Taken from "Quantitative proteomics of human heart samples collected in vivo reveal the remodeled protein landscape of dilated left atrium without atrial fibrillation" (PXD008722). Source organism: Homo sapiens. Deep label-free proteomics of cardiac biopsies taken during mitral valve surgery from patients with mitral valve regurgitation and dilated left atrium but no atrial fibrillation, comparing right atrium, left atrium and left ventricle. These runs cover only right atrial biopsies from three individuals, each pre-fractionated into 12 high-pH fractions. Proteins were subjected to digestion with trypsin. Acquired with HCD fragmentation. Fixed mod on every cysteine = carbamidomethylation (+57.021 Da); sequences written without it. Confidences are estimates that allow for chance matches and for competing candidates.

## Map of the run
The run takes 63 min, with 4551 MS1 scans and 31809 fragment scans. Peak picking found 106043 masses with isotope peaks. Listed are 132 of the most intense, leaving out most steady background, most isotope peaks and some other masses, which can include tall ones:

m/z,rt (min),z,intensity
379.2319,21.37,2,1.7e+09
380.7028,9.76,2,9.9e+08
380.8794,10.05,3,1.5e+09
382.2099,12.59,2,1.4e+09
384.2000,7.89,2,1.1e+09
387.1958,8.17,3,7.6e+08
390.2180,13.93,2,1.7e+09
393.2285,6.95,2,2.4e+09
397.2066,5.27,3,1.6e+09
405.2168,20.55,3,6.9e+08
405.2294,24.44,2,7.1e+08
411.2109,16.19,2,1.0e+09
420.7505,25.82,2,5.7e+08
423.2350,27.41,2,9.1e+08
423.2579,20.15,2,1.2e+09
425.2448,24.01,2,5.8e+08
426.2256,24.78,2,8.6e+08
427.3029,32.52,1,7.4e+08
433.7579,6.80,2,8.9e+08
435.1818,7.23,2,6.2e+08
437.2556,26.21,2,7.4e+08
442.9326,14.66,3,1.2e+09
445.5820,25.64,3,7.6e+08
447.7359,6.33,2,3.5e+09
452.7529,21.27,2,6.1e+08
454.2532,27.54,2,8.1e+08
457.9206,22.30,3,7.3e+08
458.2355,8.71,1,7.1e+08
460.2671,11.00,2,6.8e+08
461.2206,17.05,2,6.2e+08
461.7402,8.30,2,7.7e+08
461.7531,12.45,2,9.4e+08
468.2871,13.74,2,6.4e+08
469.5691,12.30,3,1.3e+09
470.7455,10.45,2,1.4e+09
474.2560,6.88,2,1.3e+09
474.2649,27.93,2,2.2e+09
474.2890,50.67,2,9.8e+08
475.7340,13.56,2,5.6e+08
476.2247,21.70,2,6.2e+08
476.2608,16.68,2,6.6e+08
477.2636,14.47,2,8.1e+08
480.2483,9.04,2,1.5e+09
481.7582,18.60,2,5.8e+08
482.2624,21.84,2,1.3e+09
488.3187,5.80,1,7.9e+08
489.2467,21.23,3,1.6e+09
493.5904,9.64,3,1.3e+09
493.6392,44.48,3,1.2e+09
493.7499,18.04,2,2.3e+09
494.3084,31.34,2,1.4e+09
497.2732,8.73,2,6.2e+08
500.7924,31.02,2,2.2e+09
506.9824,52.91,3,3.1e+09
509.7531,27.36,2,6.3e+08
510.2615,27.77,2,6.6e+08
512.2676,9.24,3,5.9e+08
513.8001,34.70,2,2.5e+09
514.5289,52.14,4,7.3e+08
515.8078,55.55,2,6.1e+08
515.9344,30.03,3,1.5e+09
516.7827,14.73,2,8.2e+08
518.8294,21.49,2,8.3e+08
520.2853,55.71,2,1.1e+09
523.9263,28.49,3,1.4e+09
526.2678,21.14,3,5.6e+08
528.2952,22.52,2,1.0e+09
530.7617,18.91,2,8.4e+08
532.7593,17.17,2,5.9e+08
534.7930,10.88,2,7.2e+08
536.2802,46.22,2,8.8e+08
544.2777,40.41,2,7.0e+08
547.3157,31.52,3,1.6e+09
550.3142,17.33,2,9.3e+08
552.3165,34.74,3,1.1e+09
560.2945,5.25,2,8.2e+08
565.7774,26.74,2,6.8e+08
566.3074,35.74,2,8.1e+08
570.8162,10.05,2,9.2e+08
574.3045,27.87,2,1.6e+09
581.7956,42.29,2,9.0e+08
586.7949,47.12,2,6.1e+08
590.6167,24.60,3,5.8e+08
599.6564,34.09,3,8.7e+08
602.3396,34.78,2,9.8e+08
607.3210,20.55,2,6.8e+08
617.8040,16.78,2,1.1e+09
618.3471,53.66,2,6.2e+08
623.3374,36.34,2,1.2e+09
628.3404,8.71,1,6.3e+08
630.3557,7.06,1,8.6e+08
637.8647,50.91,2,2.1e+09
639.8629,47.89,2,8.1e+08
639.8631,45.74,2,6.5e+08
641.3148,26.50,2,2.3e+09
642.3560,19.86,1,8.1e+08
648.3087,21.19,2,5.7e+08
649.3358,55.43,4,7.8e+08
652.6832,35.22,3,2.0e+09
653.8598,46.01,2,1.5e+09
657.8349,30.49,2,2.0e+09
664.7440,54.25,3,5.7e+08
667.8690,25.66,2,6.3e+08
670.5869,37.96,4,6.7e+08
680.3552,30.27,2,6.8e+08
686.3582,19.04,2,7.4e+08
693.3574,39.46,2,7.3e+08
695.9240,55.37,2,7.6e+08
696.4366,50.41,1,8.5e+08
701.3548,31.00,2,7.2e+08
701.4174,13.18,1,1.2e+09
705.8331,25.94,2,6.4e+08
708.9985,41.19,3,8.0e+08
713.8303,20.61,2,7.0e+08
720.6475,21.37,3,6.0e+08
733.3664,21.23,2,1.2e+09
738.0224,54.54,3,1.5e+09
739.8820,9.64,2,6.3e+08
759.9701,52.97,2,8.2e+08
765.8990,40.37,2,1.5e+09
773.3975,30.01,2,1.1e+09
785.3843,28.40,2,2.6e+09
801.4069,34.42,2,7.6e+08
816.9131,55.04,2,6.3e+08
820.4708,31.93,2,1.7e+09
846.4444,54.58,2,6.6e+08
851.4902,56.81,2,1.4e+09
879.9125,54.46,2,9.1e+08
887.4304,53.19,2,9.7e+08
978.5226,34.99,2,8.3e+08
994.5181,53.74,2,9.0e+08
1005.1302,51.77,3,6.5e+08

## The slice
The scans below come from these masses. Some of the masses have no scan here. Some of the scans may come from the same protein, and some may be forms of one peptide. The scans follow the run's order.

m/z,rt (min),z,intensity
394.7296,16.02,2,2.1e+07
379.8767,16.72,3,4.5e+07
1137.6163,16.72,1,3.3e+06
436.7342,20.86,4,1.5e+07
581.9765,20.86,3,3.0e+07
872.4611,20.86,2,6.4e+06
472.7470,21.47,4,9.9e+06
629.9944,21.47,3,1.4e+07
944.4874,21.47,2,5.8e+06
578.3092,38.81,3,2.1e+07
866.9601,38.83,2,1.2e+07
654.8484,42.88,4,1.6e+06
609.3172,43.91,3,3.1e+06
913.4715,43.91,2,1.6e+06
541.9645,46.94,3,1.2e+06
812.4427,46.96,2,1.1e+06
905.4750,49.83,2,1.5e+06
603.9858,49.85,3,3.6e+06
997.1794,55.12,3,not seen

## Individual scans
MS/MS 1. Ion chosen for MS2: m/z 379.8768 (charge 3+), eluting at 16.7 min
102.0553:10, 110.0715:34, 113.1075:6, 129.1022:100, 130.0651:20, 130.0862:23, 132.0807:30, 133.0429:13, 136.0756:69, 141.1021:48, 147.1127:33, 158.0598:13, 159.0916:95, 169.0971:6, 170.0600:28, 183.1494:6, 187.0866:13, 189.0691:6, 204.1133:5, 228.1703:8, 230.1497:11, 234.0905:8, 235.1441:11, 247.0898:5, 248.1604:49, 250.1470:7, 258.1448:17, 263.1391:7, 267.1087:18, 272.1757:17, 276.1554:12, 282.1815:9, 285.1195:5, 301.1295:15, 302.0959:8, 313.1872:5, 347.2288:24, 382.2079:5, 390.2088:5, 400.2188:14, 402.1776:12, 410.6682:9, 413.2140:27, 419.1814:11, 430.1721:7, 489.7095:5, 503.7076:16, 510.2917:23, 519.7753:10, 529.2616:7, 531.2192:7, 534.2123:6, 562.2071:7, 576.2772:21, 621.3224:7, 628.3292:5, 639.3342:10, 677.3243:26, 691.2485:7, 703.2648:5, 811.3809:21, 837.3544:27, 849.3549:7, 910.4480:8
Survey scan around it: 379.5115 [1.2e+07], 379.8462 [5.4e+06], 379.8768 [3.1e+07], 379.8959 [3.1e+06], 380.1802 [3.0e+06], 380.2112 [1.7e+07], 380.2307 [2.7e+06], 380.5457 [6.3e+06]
Peaks accounted for:
m/z 102.06: imm. E
m/z 129.10: y_1-H2O
m/z 130.09: y_1-NH3
m/z 136.08: imm. Y
m/z 147.11: y_1
m/z 228.17: b_2
m/z 230.15: y_2-H2O
m/z 248.16: y_2
m/z 250.15: b_5++
m/z 302.10: GN(deam)E internal
m/z 347.23: y_3
m/z 400.22: KVGN(deam) internal
m/z 510.29: y_4
m/z 519.78: y_9++
m/z 621.32: y_5-H2O
m/z 628.33: b_6
m/z 639.33: y_5
m/z 811.38: y_7
m/z 910.45: y_8
Proposed sequence: VKVGN(deam)EYVTK
Confidence in the match: 95%
From: Myosin-6 (MYH6, P13533) (or a close relative)

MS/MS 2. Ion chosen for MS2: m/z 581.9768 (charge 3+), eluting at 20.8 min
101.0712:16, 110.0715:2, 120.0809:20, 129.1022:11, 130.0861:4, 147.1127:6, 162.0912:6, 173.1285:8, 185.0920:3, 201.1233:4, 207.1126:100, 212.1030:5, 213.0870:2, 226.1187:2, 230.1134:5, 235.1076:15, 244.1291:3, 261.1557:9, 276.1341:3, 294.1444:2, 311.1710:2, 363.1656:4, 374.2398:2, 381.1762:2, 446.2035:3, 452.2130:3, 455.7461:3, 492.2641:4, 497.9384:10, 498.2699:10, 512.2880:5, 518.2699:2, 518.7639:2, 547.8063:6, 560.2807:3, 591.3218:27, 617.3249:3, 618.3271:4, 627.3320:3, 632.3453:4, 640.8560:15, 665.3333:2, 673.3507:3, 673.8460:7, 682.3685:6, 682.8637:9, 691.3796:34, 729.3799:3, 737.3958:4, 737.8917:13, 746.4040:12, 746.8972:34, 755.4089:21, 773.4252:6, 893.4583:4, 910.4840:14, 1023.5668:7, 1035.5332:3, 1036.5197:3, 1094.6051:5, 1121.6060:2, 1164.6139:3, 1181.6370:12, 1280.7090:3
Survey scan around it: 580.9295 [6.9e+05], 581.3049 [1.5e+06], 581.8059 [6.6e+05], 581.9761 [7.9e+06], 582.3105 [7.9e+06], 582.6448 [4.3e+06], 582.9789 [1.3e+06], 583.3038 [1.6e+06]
Peaks accounted for:
m/z 101.07: imm. Q
m/z 110.07: imm. H
m/z 120.08: imm. F
m/z 129.10: y_1-H2O
m/z 130.09: y_1-NH3
m/z 147.11: y_1
m/z 173.13: TV-CO internal
m/z 201.12: TV internal
m/z 207.11: a_2
m/z 212.10: QT-H2O internal
m/z 230.11: QT internal
m/z 235.11: b_2
m/z 244.13: y_2-NH3
m/z 261.16: y_2
m/z 276.13: FQ internal
m/z 363.17: b_3
m/z 374.24: y_3
m/z 446.20: b_4-H2O
m/z 455.75: y_7++
m/z 512.29: y_8++
m/z 547.81: y_9++
m/z 591.32: y_10++
m/z 617.32: y_5
m/z 632.35: y_11-NH3++
m/z 640.86: y_11++
m/z 682.37: y_12-H2O++
m/z 682.86: y_12-NH3++
m/z 691.38: y_12++
m/z 746.40: y_13-H2O++
m/z 746.90: y_13-NH3++
m/z 755.41: y_13++
m/z 773.43: y_6
m/z 893.46: y_7-NH3
m/z 910.48: y_7
m/z 1023.57: y_8
m/z 1094.61: y_9
m/z 1164.61: y_10-NH3
m/z 1181.64: y_10
m/z 1280.71: y_11
Proposed sequence: SFQTVSALHRENLNK
Confidence in the match: 99%
From: Myosin-6 (MYH6, P13533) (or a close relative)

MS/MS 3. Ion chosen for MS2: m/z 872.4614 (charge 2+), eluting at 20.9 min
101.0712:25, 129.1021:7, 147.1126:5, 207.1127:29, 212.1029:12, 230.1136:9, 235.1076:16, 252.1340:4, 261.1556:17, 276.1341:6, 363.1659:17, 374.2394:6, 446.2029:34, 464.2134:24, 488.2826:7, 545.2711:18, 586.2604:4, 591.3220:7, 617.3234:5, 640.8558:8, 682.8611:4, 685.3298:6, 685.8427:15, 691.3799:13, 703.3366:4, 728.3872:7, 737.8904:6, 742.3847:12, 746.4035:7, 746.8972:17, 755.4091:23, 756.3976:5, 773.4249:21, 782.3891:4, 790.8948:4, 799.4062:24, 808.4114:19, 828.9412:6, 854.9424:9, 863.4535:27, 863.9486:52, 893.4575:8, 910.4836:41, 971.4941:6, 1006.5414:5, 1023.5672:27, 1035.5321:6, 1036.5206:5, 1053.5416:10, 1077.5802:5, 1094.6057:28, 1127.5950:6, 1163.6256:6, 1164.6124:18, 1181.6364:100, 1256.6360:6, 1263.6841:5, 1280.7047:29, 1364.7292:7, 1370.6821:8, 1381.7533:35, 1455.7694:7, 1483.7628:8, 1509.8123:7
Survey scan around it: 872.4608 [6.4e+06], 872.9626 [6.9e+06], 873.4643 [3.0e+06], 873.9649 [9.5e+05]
The same neutral mass as scan 2, in a different charge state and at about the same time. Recurring here: scan 2's y_8, y_9, y_10, y_10++, y_11, y_11++, y_12++ and y_13++.
Peaks accounted for:
m/z 101.07: imm. Q
m/z 129.10: y_1-H2O
m/z 147.11: y_1
m/z 207.11: a_2
m/z 212.10: QT-H2O internal
m/z 230.11: QT internal
m/z 235.11: b_2
m/z 261.16: y_2
m/z 276.13: FQ internal
m/z 363.17: b_3
m/z 374.24: y_3
m/z 446.20: b_4-H2O
m/z 464.21: b_4
m/z 488.28: y_4
m/z 545.27: b_5-H2O
m/z 591.32: y_10++
m/z 617.32: y_5
m/z 640.86: y_11++
m/z 682.86: y_12-NH3++
m/z 685.84: b_12++
m/z 691.38: y_12++
m/z 703.34: b_7-H2O
m/z 742.38: b_13++
m/z 746.40: y_13-H2O++
m/z 746.90: y_13-NH3++
m/z 755.41: y_13++
m/z 756.40: y_6-NH3
m/z 773.42: y_6
m/z 790.89: b_14-NH3++
m/z 799.41: b_14++
m/z 828.94: y_14++
m/z 863.45: parent-H2O++
m/z 863.95: parent-NH3++
m/z 893.46: y_7-NH3
m/z 910.48: y_7
m/z 971.49: b_9
m/z 1006.54: y_8-NH3
m/z 1023.57: y_8
m/z 1077.58: y_9-NH3
m/z 1094.61: y_9
m/z 1127.60: b_10
m/z 1163.63: y_10-H2O
m/z 1164.61: y_10-NH3
m/z 1181.64: y_10
m/z 1256.64: b_11
m/z 1263.68: y_11-NH3
m/z 1280.70: y_11
m/z 1364.73: y_12-NH3
m/z 1370.68: b_12
m/z 1381.75: y_12
m/z 1455.77: a_13
m/z 1483.76: b_13
m/z 1509.81: y_13
Proposed sequence: SFQTVSALHRENLNK
Confidence in the match: 99%
From: Myosin-6 (MYH6, P13533) (or a close relative)

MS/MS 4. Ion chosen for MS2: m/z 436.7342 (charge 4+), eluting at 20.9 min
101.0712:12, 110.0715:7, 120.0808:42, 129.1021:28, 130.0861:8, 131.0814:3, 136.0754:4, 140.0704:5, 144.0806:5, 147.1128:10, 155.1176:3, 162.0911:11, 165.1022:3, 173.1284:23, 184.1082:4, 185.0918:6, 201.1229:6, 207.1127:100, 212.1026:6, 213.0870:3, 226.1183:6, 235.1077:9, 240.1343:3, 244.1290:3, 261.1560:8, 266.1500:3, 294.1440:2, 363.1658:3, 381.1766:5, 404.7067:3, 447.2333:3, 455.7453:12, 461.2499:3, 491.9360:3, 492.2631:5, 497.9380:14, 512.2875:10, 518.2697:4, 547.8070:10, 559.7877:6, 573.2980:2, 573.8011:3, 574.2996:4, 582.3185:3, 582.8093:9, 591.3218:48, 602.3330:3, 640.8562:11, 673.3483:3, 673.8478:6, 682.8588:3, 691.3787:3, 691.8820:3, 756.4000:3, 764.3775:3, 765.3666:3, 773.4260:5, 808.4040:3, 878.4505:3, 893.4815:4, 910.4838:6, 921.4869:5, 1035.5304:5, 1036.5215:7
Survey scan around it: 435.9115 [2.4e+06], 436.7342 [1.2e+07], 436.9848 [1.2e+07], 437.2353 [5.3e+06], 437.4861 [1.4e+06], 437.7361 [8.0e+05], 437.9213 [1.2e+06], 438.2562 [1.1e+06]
Same neutral mass as scan 3, at another charge and at about the same time. Recurring here: scan 3's b_3, y_1, y_2, y_6, y_7, y_10++, y_11++ and y_12++.
Peaks accounted for:
m/z 101.07: imm. Q
m/z 110.07: imm. H
m/z 120.08: imm. F
m/z 129.10: y_1-H2O
m/z 130.09: y_1-NH3
m/z 131.08: y_2++
m/z 147.11: y_1
m/z 173.13: TV-CO internal
m/z 201.12: TV internal
m/z 207.11: a_2
m/z 235.11: b_2
m/z 244.13: y_2-NH3
m/z 261.16: y_2
m/z 363.17: b_3
m/z 447.23: y_7-NH3++
m/z 455.75: y_7++
m/z 512.29: y_8++
m/z 547.81: y_9++
m/z 582.32: y_10-H2O++
m/z 582.81: y_10-NH3++
m/z 591.32: y_10++
m/z 640.86: y_11++
m/z 691.38: y_12++
m/z 691.88: y_12++ isotope
m/z 756.40: y_6-NH3
m/z 773.43: y_6
m/z 910.48: y_7
Proposed sequence: SFQTVSALHRENLNK
Confidence in the match: 99%
From: Myosin-6 (MYH6, P13533) (or a close relative)

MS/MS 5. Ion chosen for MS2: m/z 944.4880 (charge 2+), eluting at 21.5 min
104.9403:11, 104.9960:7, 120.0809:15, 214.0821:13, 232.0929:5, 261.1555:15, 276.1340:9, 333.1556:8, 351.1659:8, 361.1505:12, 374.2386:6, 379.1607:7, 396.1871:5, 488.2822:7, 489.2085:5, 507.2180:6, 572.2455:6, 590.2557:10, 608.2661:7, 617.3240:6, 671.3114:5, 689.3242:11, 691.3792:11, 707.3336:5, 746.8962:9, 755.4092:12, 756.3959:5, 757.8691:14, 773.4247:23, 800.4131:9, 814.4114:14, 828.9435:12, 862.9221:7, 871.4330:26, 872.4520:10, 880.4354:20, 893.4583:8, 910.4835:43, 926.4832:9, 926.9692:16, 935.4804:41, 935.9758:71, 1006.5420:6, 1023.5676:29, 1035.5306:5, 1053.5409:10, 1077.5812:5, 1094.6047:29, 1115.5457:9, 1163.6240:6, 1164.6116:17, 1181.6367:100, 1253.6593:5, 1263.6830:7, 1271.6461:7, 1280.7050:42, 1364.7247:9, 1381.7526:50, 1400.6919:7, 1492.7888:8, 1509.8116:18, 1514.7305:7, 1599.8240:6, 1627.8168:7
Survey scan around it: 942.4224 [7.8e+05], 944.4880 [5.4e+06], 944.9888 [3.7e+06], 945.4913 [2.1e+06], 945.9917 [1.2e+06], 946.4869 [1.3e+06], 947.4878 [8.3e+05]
Compared with scan 2, this peptide measures about 144.05 Da heavier. Shared peaks include that scan's y_6, y_7, y_8, y_9, y_10, y_11, y_12++ and y_13++. Moved by the same mass: that scan's b_2 to 379.16 (b_4 here), b_3 to 507.22 (b_5 here).
Peaks accounted for:
m/z 120.08: imm. F
m/z 214.08: b_3-H2O
m/z 232.09: b_3
m/z 261.16: y_2
m/z 276.13: FQ internal
m/z 351.17: a_4
m/z 361.15: b_4-H2O
m/z 374.24: y_3
m/z 379.16: b_4
m/z 488.28: y_4
m/z 489.21: b_5-H2O
m/z 507.22: b_5
m/z 590.26: b_6-H2O
m/z 608.27: b_6
m/z 617.32: y_5
m/z 689.32: b_7-H2O
m/z 691.38: y_12++
m/z 707.33: b_7
m/z 746.90: y_13-NH3++
m/z 755.41: y_13++
m/z 756.40: y_6-NH3
m/z 757.87: b_14++
m/z 773.42: y_6
m/z 814.41: b_15++
m/z 828.94: y_14++
m/z 862.92: b_16-NH3++
m/z 871.43: b_16++
m/z 872.45: y_15++
m/z 893.46: y_7-NH3
m/z 910.48: y_7
m/z 935.48: parent-H2O++
m/z 935.98: parent-NH3++
m/z 1006.54: y_8-NH3
m/z 1023.57: y_8
m/z 1077.58: y_9-NH3
m/z 1094.60: y_9
m/z 1115.55: b_11
m/z 1163.62: y_10-H2O
m/z 1164.61: y_10-NH3
m/z 1181.64: y_10
m/z 1263.68: y_11-NH3
m/z 1271.65: b_12
m/z 1280.71: y_11
m/z 1364.72: y_12-NH3
m/z 1381.75: y_12
m/z 1400.69: b_13
m/z 1492.79: y_13-NH3
m/z 1509.81: y_13
m/z 1514.73: b_14
m/z 1599.82: a_15
m/z 1627.82: b_15
Proposed sequence: GSSFQTVSALHRENLNK
Confidence in the match: 99%
From: Myosin-6 (MYH6, P13533) (or a close relative)

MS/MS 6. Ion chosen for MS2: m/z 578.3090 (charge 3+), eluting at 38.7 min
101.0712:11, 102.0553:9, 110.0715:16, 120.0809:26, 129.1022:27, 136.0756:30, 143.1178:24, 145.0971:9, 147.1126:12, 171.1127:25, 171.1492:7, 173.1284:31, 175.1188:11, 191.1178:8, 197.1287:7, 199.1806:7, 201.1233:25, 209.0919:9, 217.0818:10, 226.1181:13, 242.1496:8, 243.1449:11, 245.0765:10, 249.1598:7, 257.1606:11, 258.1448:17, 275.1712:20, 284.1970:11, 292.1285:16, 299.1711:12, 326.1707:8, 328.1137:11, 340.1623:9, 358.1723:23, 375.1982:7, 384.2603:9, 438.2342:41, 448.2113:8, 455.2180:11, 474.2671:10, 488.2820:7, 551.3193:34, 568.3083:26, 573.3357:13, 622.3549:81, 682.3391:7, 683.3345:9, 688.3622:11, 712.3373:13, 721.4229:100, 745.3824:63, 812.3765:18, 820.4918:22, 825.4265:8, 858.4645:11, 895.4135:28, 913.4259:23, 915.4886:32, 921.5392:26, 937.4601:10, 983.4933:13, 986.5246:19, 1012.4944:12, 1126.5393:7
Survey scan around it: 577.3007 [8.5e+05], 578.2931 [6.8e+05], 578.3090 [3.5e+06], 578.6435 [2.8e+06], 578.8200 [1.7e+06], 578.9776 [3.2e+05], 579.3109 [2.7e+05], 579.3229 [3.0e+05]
Peaks accounted for:
m/z 101.07: imm. Q
m/z 102.06: imm. E
m/z 129.10: y_1-H2O
m/z 136.08: imm. Y
m/z 143.12: VA-CO internal
m/z 147.11: y_1
m/z 171.11: VA internal
m/z 173.13: TV-CO internal
m/z 201.12: TV internal
m/z 217.08: N(deam)E-CO internal
m/z 226.12: b_2-NH3
m/z 243.14: b_2
m/z 245.08: N(deam)E internal
m/z 257.16: y_2-H2O
m/z 258.14: y_2-NH3
m/z 275.17: y_2
m/z 284.20: VAL internal
m/z 292.13: YQ internal
m/z 326.17: DPL internal
m/z 340.16: b_3-H2O
m/z 358.17: b_3
m/z 438.23: y_3
m/z 448.21: b_8-H2O++
m/z 551.32: y_4
m/z 568.31: b_5
m/z 622.35: y_5
m/z 683.33: b_6
m/z 721.42: y_6
m/z 812.38: b_7
m/z 820.49: y_7
m/z 895.41: b_8-H2O
m/z 913.43: b_8
m/z 921.54: y_8
m/z 1012.49: b_9
Proposed sequence: NKDPLN(deam)ETVVALYQK
Confidence in the match: 98%
From: Myosin-6 (MYH6, P13533)

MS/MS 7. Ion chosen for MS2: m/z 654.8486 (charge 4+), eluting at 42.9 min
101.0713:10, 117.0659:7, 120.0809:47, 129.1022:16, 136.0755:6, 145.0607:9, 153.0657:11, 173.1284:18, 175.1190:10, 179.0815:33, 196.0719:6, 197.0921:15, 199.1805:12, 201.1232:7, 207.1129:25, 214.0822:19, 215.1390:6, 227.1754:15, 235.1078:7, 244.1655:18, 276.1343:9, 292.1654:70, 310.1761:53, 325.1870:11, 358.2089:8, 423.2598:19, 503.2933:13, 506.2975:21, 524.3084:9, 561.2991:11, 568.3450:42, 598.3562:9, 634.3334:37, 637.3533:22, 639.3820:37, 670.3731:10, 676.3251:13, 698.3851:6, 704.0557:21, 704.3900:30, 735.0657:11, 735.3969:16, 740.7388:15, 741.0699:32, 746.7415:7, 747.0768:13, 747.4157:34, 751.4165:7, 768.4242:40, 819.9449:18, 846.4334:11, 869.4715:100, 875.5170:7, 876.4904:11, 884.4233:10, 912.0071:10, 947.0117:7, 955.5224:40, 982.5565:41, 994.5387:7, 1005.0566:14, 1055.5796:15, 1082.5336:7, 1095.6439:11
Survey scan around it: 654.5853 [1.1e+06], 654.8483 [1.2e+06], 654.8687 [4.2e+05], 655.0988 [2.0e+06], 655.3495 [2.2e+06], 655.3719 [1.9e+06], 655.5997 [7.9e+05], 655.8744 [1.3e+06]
Peaks accounted for:
m/z 101.07: imm. Q
m/z 117.07: a_2
m/z 120.08: imm. F
m/z 145.06: b_2
m/z 175.12: y_1
m/z 214.08: b_3-H2O
m/z 503.29: y_4
m/z 634.33: y_5
m/z 637.35: y_16+++
m/z 670.37: y_17+++
m/z 704.06: y_18+++
m/z 704.39: y_18+++ isotope
m/z 746.74: y_19+++
m/z 747.08: y_19+++ isotope
m/z 747.42: y_6
m/z 751.42: y_12++
m/z 819.94: y_13++
m/z 875.52: y_7
m/z 876.49: y_14++
m/z 912.01: y_15++
m/z 947.01: y_16-NH3++
m/z 955.52: y_16++
m/z 1005.06: y_17++
m/z 1055.58: y_18++
Proposed sequence: GSSFQTVSALHRENLNKLMTNLR
Confidence in the match: 99%
From: Myosin-6 (MYH6, P13533) (or a close relative)

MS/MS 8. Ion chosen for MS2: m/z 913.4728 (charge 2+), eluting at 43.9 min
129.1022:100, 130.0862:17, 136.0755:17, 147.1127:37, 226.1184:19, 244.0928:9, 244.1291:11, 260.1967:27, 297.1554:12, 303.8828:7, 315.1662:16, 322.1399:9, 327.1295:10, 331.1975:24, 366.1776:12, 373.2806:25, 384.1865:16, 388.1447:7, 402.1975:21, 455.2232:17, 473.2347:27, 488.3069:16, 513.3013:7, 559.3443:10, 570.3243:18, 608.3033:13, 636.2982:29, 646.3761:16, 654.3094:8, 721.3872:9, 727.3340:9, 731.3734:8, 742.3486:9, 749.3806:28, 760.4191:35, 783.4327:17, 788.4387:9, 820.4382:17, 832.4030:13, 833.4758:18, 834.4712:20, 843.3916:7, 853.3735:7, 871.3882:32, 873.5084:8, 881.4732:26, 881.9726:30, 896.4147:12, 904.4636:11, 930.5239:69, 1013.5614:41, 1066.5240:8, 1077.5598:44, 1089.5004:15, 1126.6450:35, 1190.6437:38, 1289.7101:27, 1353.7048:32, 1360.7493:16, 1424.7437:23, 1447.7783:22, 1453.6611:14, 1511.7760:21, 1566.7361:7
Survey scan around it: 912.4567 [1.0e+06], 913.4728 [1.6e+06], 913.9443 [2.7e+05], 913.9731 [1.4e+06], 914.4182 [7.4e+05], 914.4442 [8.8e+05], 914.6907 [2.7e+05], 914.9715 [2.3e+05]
Peaks accounted for:
m/z 129.10: y_1-H2O
m/z 130.09: y_1-NH3
m/z 136.08: imm. Y
m/z 147.11: y_1
m/z 244.13: DK internal
m/z 260.20: y_2
m/z 297.16: b_3-H2O
m/z 315.17: b_3
m/z 322.14: SAY internal
m/z 373.28: y_3
m/z 384.19: b_4-H2O
m/z 388.14: NSAD internal
m/z 402.20: b_4
m/z 455.22: b_5-H2O
m/z 473.23: b_5
m/z 488.31: y_4
m/z 559.34: y_5
m/z 608.30: a_6
m/z 636.30: b_6
m/z 646.38: y_6
m/z 721.39: a_7
m/z 727.33: b_14++
m/z 731.37: b_7-H2O
m/z 749.38: b_7
m/z 760.42: y_7
m/z 788.44: y_15-CH4SO++
m/z 820.44: y_15++
m/z 873.51: y_8
m/z 881.47: parent-CH4SO++
m/z 881.97: parent-CH4SO++ isotope
m/z 896.41: b_8
m/z 904.46: parent-H2O++
m/z 930.52: y_9
m/z 1013.56: y_10-CH4SO
m/z 1066.52: b_10
m/z 1077.56: y_10
m/z 1126.65: y_11-CH4SO
m/z 1190.64: y_11
m/z 1289.71: y_12-CH4SO
m/z 1353.70: y_12
m/z 1360.75: y_13-CH4SO
m/z 1424.74: y_13
m/z 1447.78: y_14-CH4SO
m/z 1453.66: b_14
m/z 1511.78: y_14
m/z 1566.74: b_15
Proposed sequence: ADKSAYLM(ox)GLNSADLLK
Confidence in the match: 99%
From: Myosin-6 (MYH6, P13533) (or a close relative)

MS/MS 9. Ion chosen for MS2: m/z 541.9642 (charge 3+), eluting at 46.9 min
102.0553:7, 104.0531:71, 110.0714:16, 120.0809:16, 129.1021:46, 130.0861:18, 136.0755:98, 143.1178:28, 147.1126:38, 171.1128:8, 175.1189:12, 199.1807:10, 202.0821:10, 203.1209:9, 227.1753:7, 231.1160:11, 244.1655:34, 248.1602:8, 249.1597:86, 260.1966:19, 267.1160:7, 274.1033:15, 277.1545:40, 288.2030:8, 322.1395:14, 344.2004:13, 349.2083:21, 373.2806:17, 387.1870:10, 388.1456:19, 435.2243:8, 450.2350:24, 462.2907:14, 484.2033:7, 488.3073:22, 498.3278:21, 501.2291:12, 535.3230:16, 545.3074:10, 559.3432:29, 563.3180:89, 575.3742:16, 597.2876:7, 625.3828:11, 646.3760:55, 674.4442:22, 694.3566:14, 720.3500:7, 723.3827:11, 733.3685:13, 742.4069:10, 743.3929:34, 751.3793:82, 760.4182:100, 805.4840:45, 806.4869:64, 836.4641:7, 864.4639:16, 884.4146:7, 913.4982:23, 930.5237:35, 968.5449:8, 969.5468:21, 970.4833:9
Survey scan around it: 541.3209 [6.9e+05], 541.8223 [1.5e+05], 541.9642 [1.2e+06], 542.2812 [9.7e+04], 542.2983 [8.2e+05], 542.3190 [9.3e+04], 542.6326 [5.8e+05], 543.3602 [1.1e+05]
Against scan 8, the neutral mass is about 202.06 Da lighter. Shared peaks include that scan's y_1, y_2, y_3, y_4, y_5, y_6, y_7 and y_9. Moved by the same mass: scan 8's b_8 to 694.36 (b_6 here), b_10 to 864.46 (b_8 here).
Peaks accounted for:
m/z 104.05: imm. M
m/z 129.10: y_1-H2O
m/z 130.09: y_1-NH3
m/z 136.08: imm. Y
m/z 143.12: GL-CO internal
m/z 147.11: y_1
m/z 171.11: GL internal
m/z 199.18: LL-CO internal
m/z 202.08: NS internal
m/z 227.18: LL internal
m/z 249.16: YL-CO internal
m/z 260.20: y_2
m/z 274.10: SAD internal
m/z 277.15: YL internal
m/z 322.14: SAY internal
m/z 373.28: y_3
m/z 387.19: SADL internal
m/z 388.15: NSAD internal
m/z 435.22: SAYL internal
m/z 450.24: b_4
m/z 488.31: y_4
m/z 535.32: a_5
m/z 545.31: b_5-H2O
m/z 559.34: y_5
m/z 563.32: b_5
m/z 646.38: y_6
m/z 694.36: b_6
m/z 723.38: a_7
m/z 733.37: b_7-H2O
m/z 742.41: y_7-H2O
m/z 743.39: y_7-NH3
m/z 751.38: b_7
m/z 760.42: y_7
m/z 836.46: a_8
m/z 864.46: b_8
m/z 913.50: y_9-NH3
m/z 930.52: y_9
Proposed sequence: KSAYLMGLNSADLLK
Confidence in the match: 99%
From: Myosin-6 (MYH6, P13533) (or a close relative)

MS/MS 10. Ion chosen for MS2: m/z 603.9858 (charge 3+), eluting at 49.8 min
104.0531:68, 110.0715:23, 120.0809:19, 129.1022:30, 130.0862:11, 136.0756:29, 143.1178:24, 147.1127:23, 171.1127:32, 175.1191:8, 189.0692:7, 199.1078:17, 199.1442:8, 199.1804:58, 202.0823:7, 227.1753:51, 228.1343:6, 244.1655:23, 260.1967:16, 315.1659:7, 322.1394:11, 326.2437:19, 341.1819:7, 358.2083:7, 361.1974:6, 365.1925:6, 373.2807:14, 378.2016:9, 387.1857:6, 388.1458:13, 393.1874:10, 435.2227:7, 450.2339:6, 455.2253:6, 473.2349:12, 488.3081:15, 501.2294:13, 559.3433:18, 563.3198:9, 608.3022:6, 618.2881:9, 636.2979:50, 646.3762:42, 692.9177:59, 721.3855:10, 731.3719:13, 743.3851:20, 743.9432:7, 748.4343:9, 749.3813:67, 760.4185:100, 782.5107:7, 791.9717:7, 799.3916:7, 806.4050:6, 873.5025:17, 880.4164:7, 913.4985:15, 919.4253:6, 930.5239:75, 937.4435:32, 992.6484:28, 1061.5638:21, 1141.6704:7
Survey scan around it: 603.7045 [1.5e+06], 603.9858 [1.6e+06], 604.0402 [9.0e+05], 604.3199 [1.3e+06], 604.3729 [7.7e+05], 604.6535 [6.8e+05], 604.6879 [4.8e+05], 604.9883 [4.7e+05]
Against scan 8, this peptide measures about 16.00 Da lighter. Shared peaks include scan 8's y_2, y_3, y_4, y_5, y_6, y_7, y_8 and y_9. Shifted by that mass: scan 8's b_8 to 880.42, y_10 to 1061.56.
Peaks accounted for:
m/z 104.05: imm. M
m/z 129.10: y_1-H2O
m/z 130.09: y_1-NH3
m/z 136.08: imm. Y
m/z 143.12: GL-CO internal
m/z 147.11: y_1
m/z 171.11: GL internal
m/z 189.07: MG internal
m/z 199.18: LL-CO internal
m/z 202.08: NS internal
m/z 227.18: LL internal
m/z 228.13: LN internal
m/z 260.20: y_2
m/z 315.17: b_3
m/z 322.14: SAY internal
m/z 373.28: y_3
m/z 387.19: SADL internal
m/z 388.15: NSAD internal
m/z 435.22: SAYL internal
m/z 450.23: KSAY internal
m/z 455.23: b_5-H2O
m/z 473.23: b_5
m/z 488.31: y_4
m/z 559.34: y_5
m/z 608.30: a_6
m/z 618.29: b_6-H2O
m/z 636.30: b_6
m/z 646.38: y_6
m/z 721.39: a_7
m/z 731.37: b_7-H2O
m/z 743.39: y_7-NH3
m/z 749.38: b_7
m/z 760.42: y_7
m/z 873.50: y_8
m/z 880.42: b_8
m/z 913.50: y_9-NH3
m/z 919.43: b_9-H2O
m/z 930.52: y_9
m/z 937.44: b_9
m/z 1061.56: y_10
Proposed sequence: ADKSAYLMGLNSADLLK
Confidence in the match: 99%
From: Myosin-6 (MYH6, P13533) (or a close relative)

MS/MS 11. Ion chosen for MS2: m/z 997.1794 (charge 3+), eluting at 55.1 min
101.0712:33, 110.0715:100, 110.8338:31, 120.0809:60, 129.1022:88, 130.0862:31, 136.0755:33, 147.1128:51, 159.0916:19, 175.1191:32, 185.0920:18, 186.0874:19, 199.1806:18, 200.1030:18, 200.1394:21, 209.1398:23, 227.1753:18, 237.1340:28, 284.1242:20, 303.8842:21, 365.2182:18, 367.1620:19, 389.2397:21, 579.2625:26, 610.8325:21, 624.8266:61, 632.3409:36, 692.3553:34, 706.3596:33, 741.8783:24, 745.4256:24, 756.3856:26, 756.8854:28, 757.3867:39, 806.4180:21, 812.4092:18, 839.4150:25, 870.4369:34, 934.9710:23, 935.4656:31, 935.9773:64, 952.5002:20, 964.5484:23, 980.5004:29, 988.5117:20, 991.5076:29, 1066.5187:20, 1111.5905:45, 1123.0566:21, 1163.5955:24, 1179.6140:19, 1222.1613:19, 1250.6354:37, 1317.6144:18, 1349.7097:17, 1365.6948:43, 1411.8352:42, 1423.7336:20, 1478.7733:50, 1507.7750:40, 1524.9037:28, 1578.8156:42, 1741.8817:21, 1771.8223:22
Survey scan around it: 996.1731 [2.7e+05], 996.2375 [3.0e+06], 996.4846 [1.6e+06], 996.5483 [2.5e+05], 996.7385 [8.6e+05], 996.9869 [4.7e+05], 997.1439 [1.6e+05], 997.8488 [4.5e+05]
Peaks accounted for:
m/z 101.07: imm. Q
m/z 110.07: imm. H
m/z 120.08: imm. F
m/z 129.10: y_1-H2O
m/z 130.09: y_1-NH3
m/z 136.08: imm. Y
m/z 147.11: y_1
m/z 159.09: imm. W
m/z 199.18: LI-CO internal
m/z 227.18: LI internal
m/z 389.24: y_3
m/z 624.83: b_11++
m/z 632.34: y_5
m/z 706.36: b_12++
m/z 741.88: b_13++
m/z 745.43: y_6
m/z 980.50: b_9-H2O
m/z 991.51: parent-NH3+++
m/z 1066.52: b_19++
m/z 1111.59: b_10
m/z 1123.06: b_20++
m/z 1250.64: y_10
m/z 1349.71: y_11
m/z 1507.78: y_13
m/z 1578.82: y_14
m/z 1741.88: y_15
Proposed sequence: GKQEAHFSLIHYAGTVDYNILGWLEK
Confidence in the match: 90%
From: Myosin-6 (MYH6, P13533)

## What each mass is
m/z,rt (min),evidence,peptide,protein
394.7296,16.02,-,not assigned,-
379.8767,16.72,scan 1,VKVGN(deam)EYVTK,MYH6 (or a close relative)
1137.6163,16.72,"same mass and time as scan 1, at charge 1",VKVGN(deam)EYVTK,MYH6 (or a close relative)
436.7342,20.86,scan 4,SFQTVSALHRENLNK,MYH6 (or a close relative)
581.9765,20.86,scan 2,SFQTVSALHRENLNK,MYH6 (or a close relative)
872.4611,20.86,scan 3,SFQTVSALHRENLNK,MYH6 (or a close relative)
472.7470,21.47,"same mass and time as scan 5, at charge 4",GSSFQTVSALHRENLNK,MYH6 (or a close relative)
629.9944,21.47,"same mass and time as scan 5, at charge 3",GSSFQTVSALHRENLNK,MYH6 (or a close relative)
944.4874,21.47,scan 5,GSSFQTVSALHRENLNK,MYH6 (or a close relative)
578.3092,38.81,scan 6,NKDPLN(deam)ETVVALYQK,MYH6
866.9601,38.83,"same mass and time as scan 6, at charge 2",NKDPLN(deam)ETVVALYQK,MYH6
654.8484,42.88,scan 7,GSSFQTVSALHRENLNKLMTNLR,MYH6 (or a close relative)
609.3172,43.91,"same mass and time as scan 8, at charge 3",ADKSAYLM(ox)GLNSADLLK,MYH6 (or a close relative)
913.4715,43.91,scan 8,ADKSAYLM(ox)GLNSADLLK,MYH6 (or a close relative)
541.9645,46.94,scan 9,KSAYLMGLNSADLLK,MYH6 (or a close relative)
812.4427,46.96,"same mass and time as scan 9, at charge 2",KSAYLMGLNSADLLK,MYH6 (or a close relative)
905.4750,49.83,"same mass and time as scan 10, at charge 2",ADKSAYLMGLNSADLLK,MYH6 (or a close relative)
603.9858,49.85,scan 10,ADKSAYLMGLNSADLLK,MYH6 (or a close relative)
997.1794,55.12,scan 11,GKQEAHFSLIHYAGTVDYNILGWLEK,MYH6

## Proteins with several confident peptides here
- Scans 1, 2, 3, 4, 5, 6, 7, 8, 9, 10 and 11: 8 peptides of Myosin-6 (MYH6, P13533). These scans cover residues 382-398, 405-414, 572-612 and 643-665 of its 1939 residues. 6 of the peptides could also come from a close relative.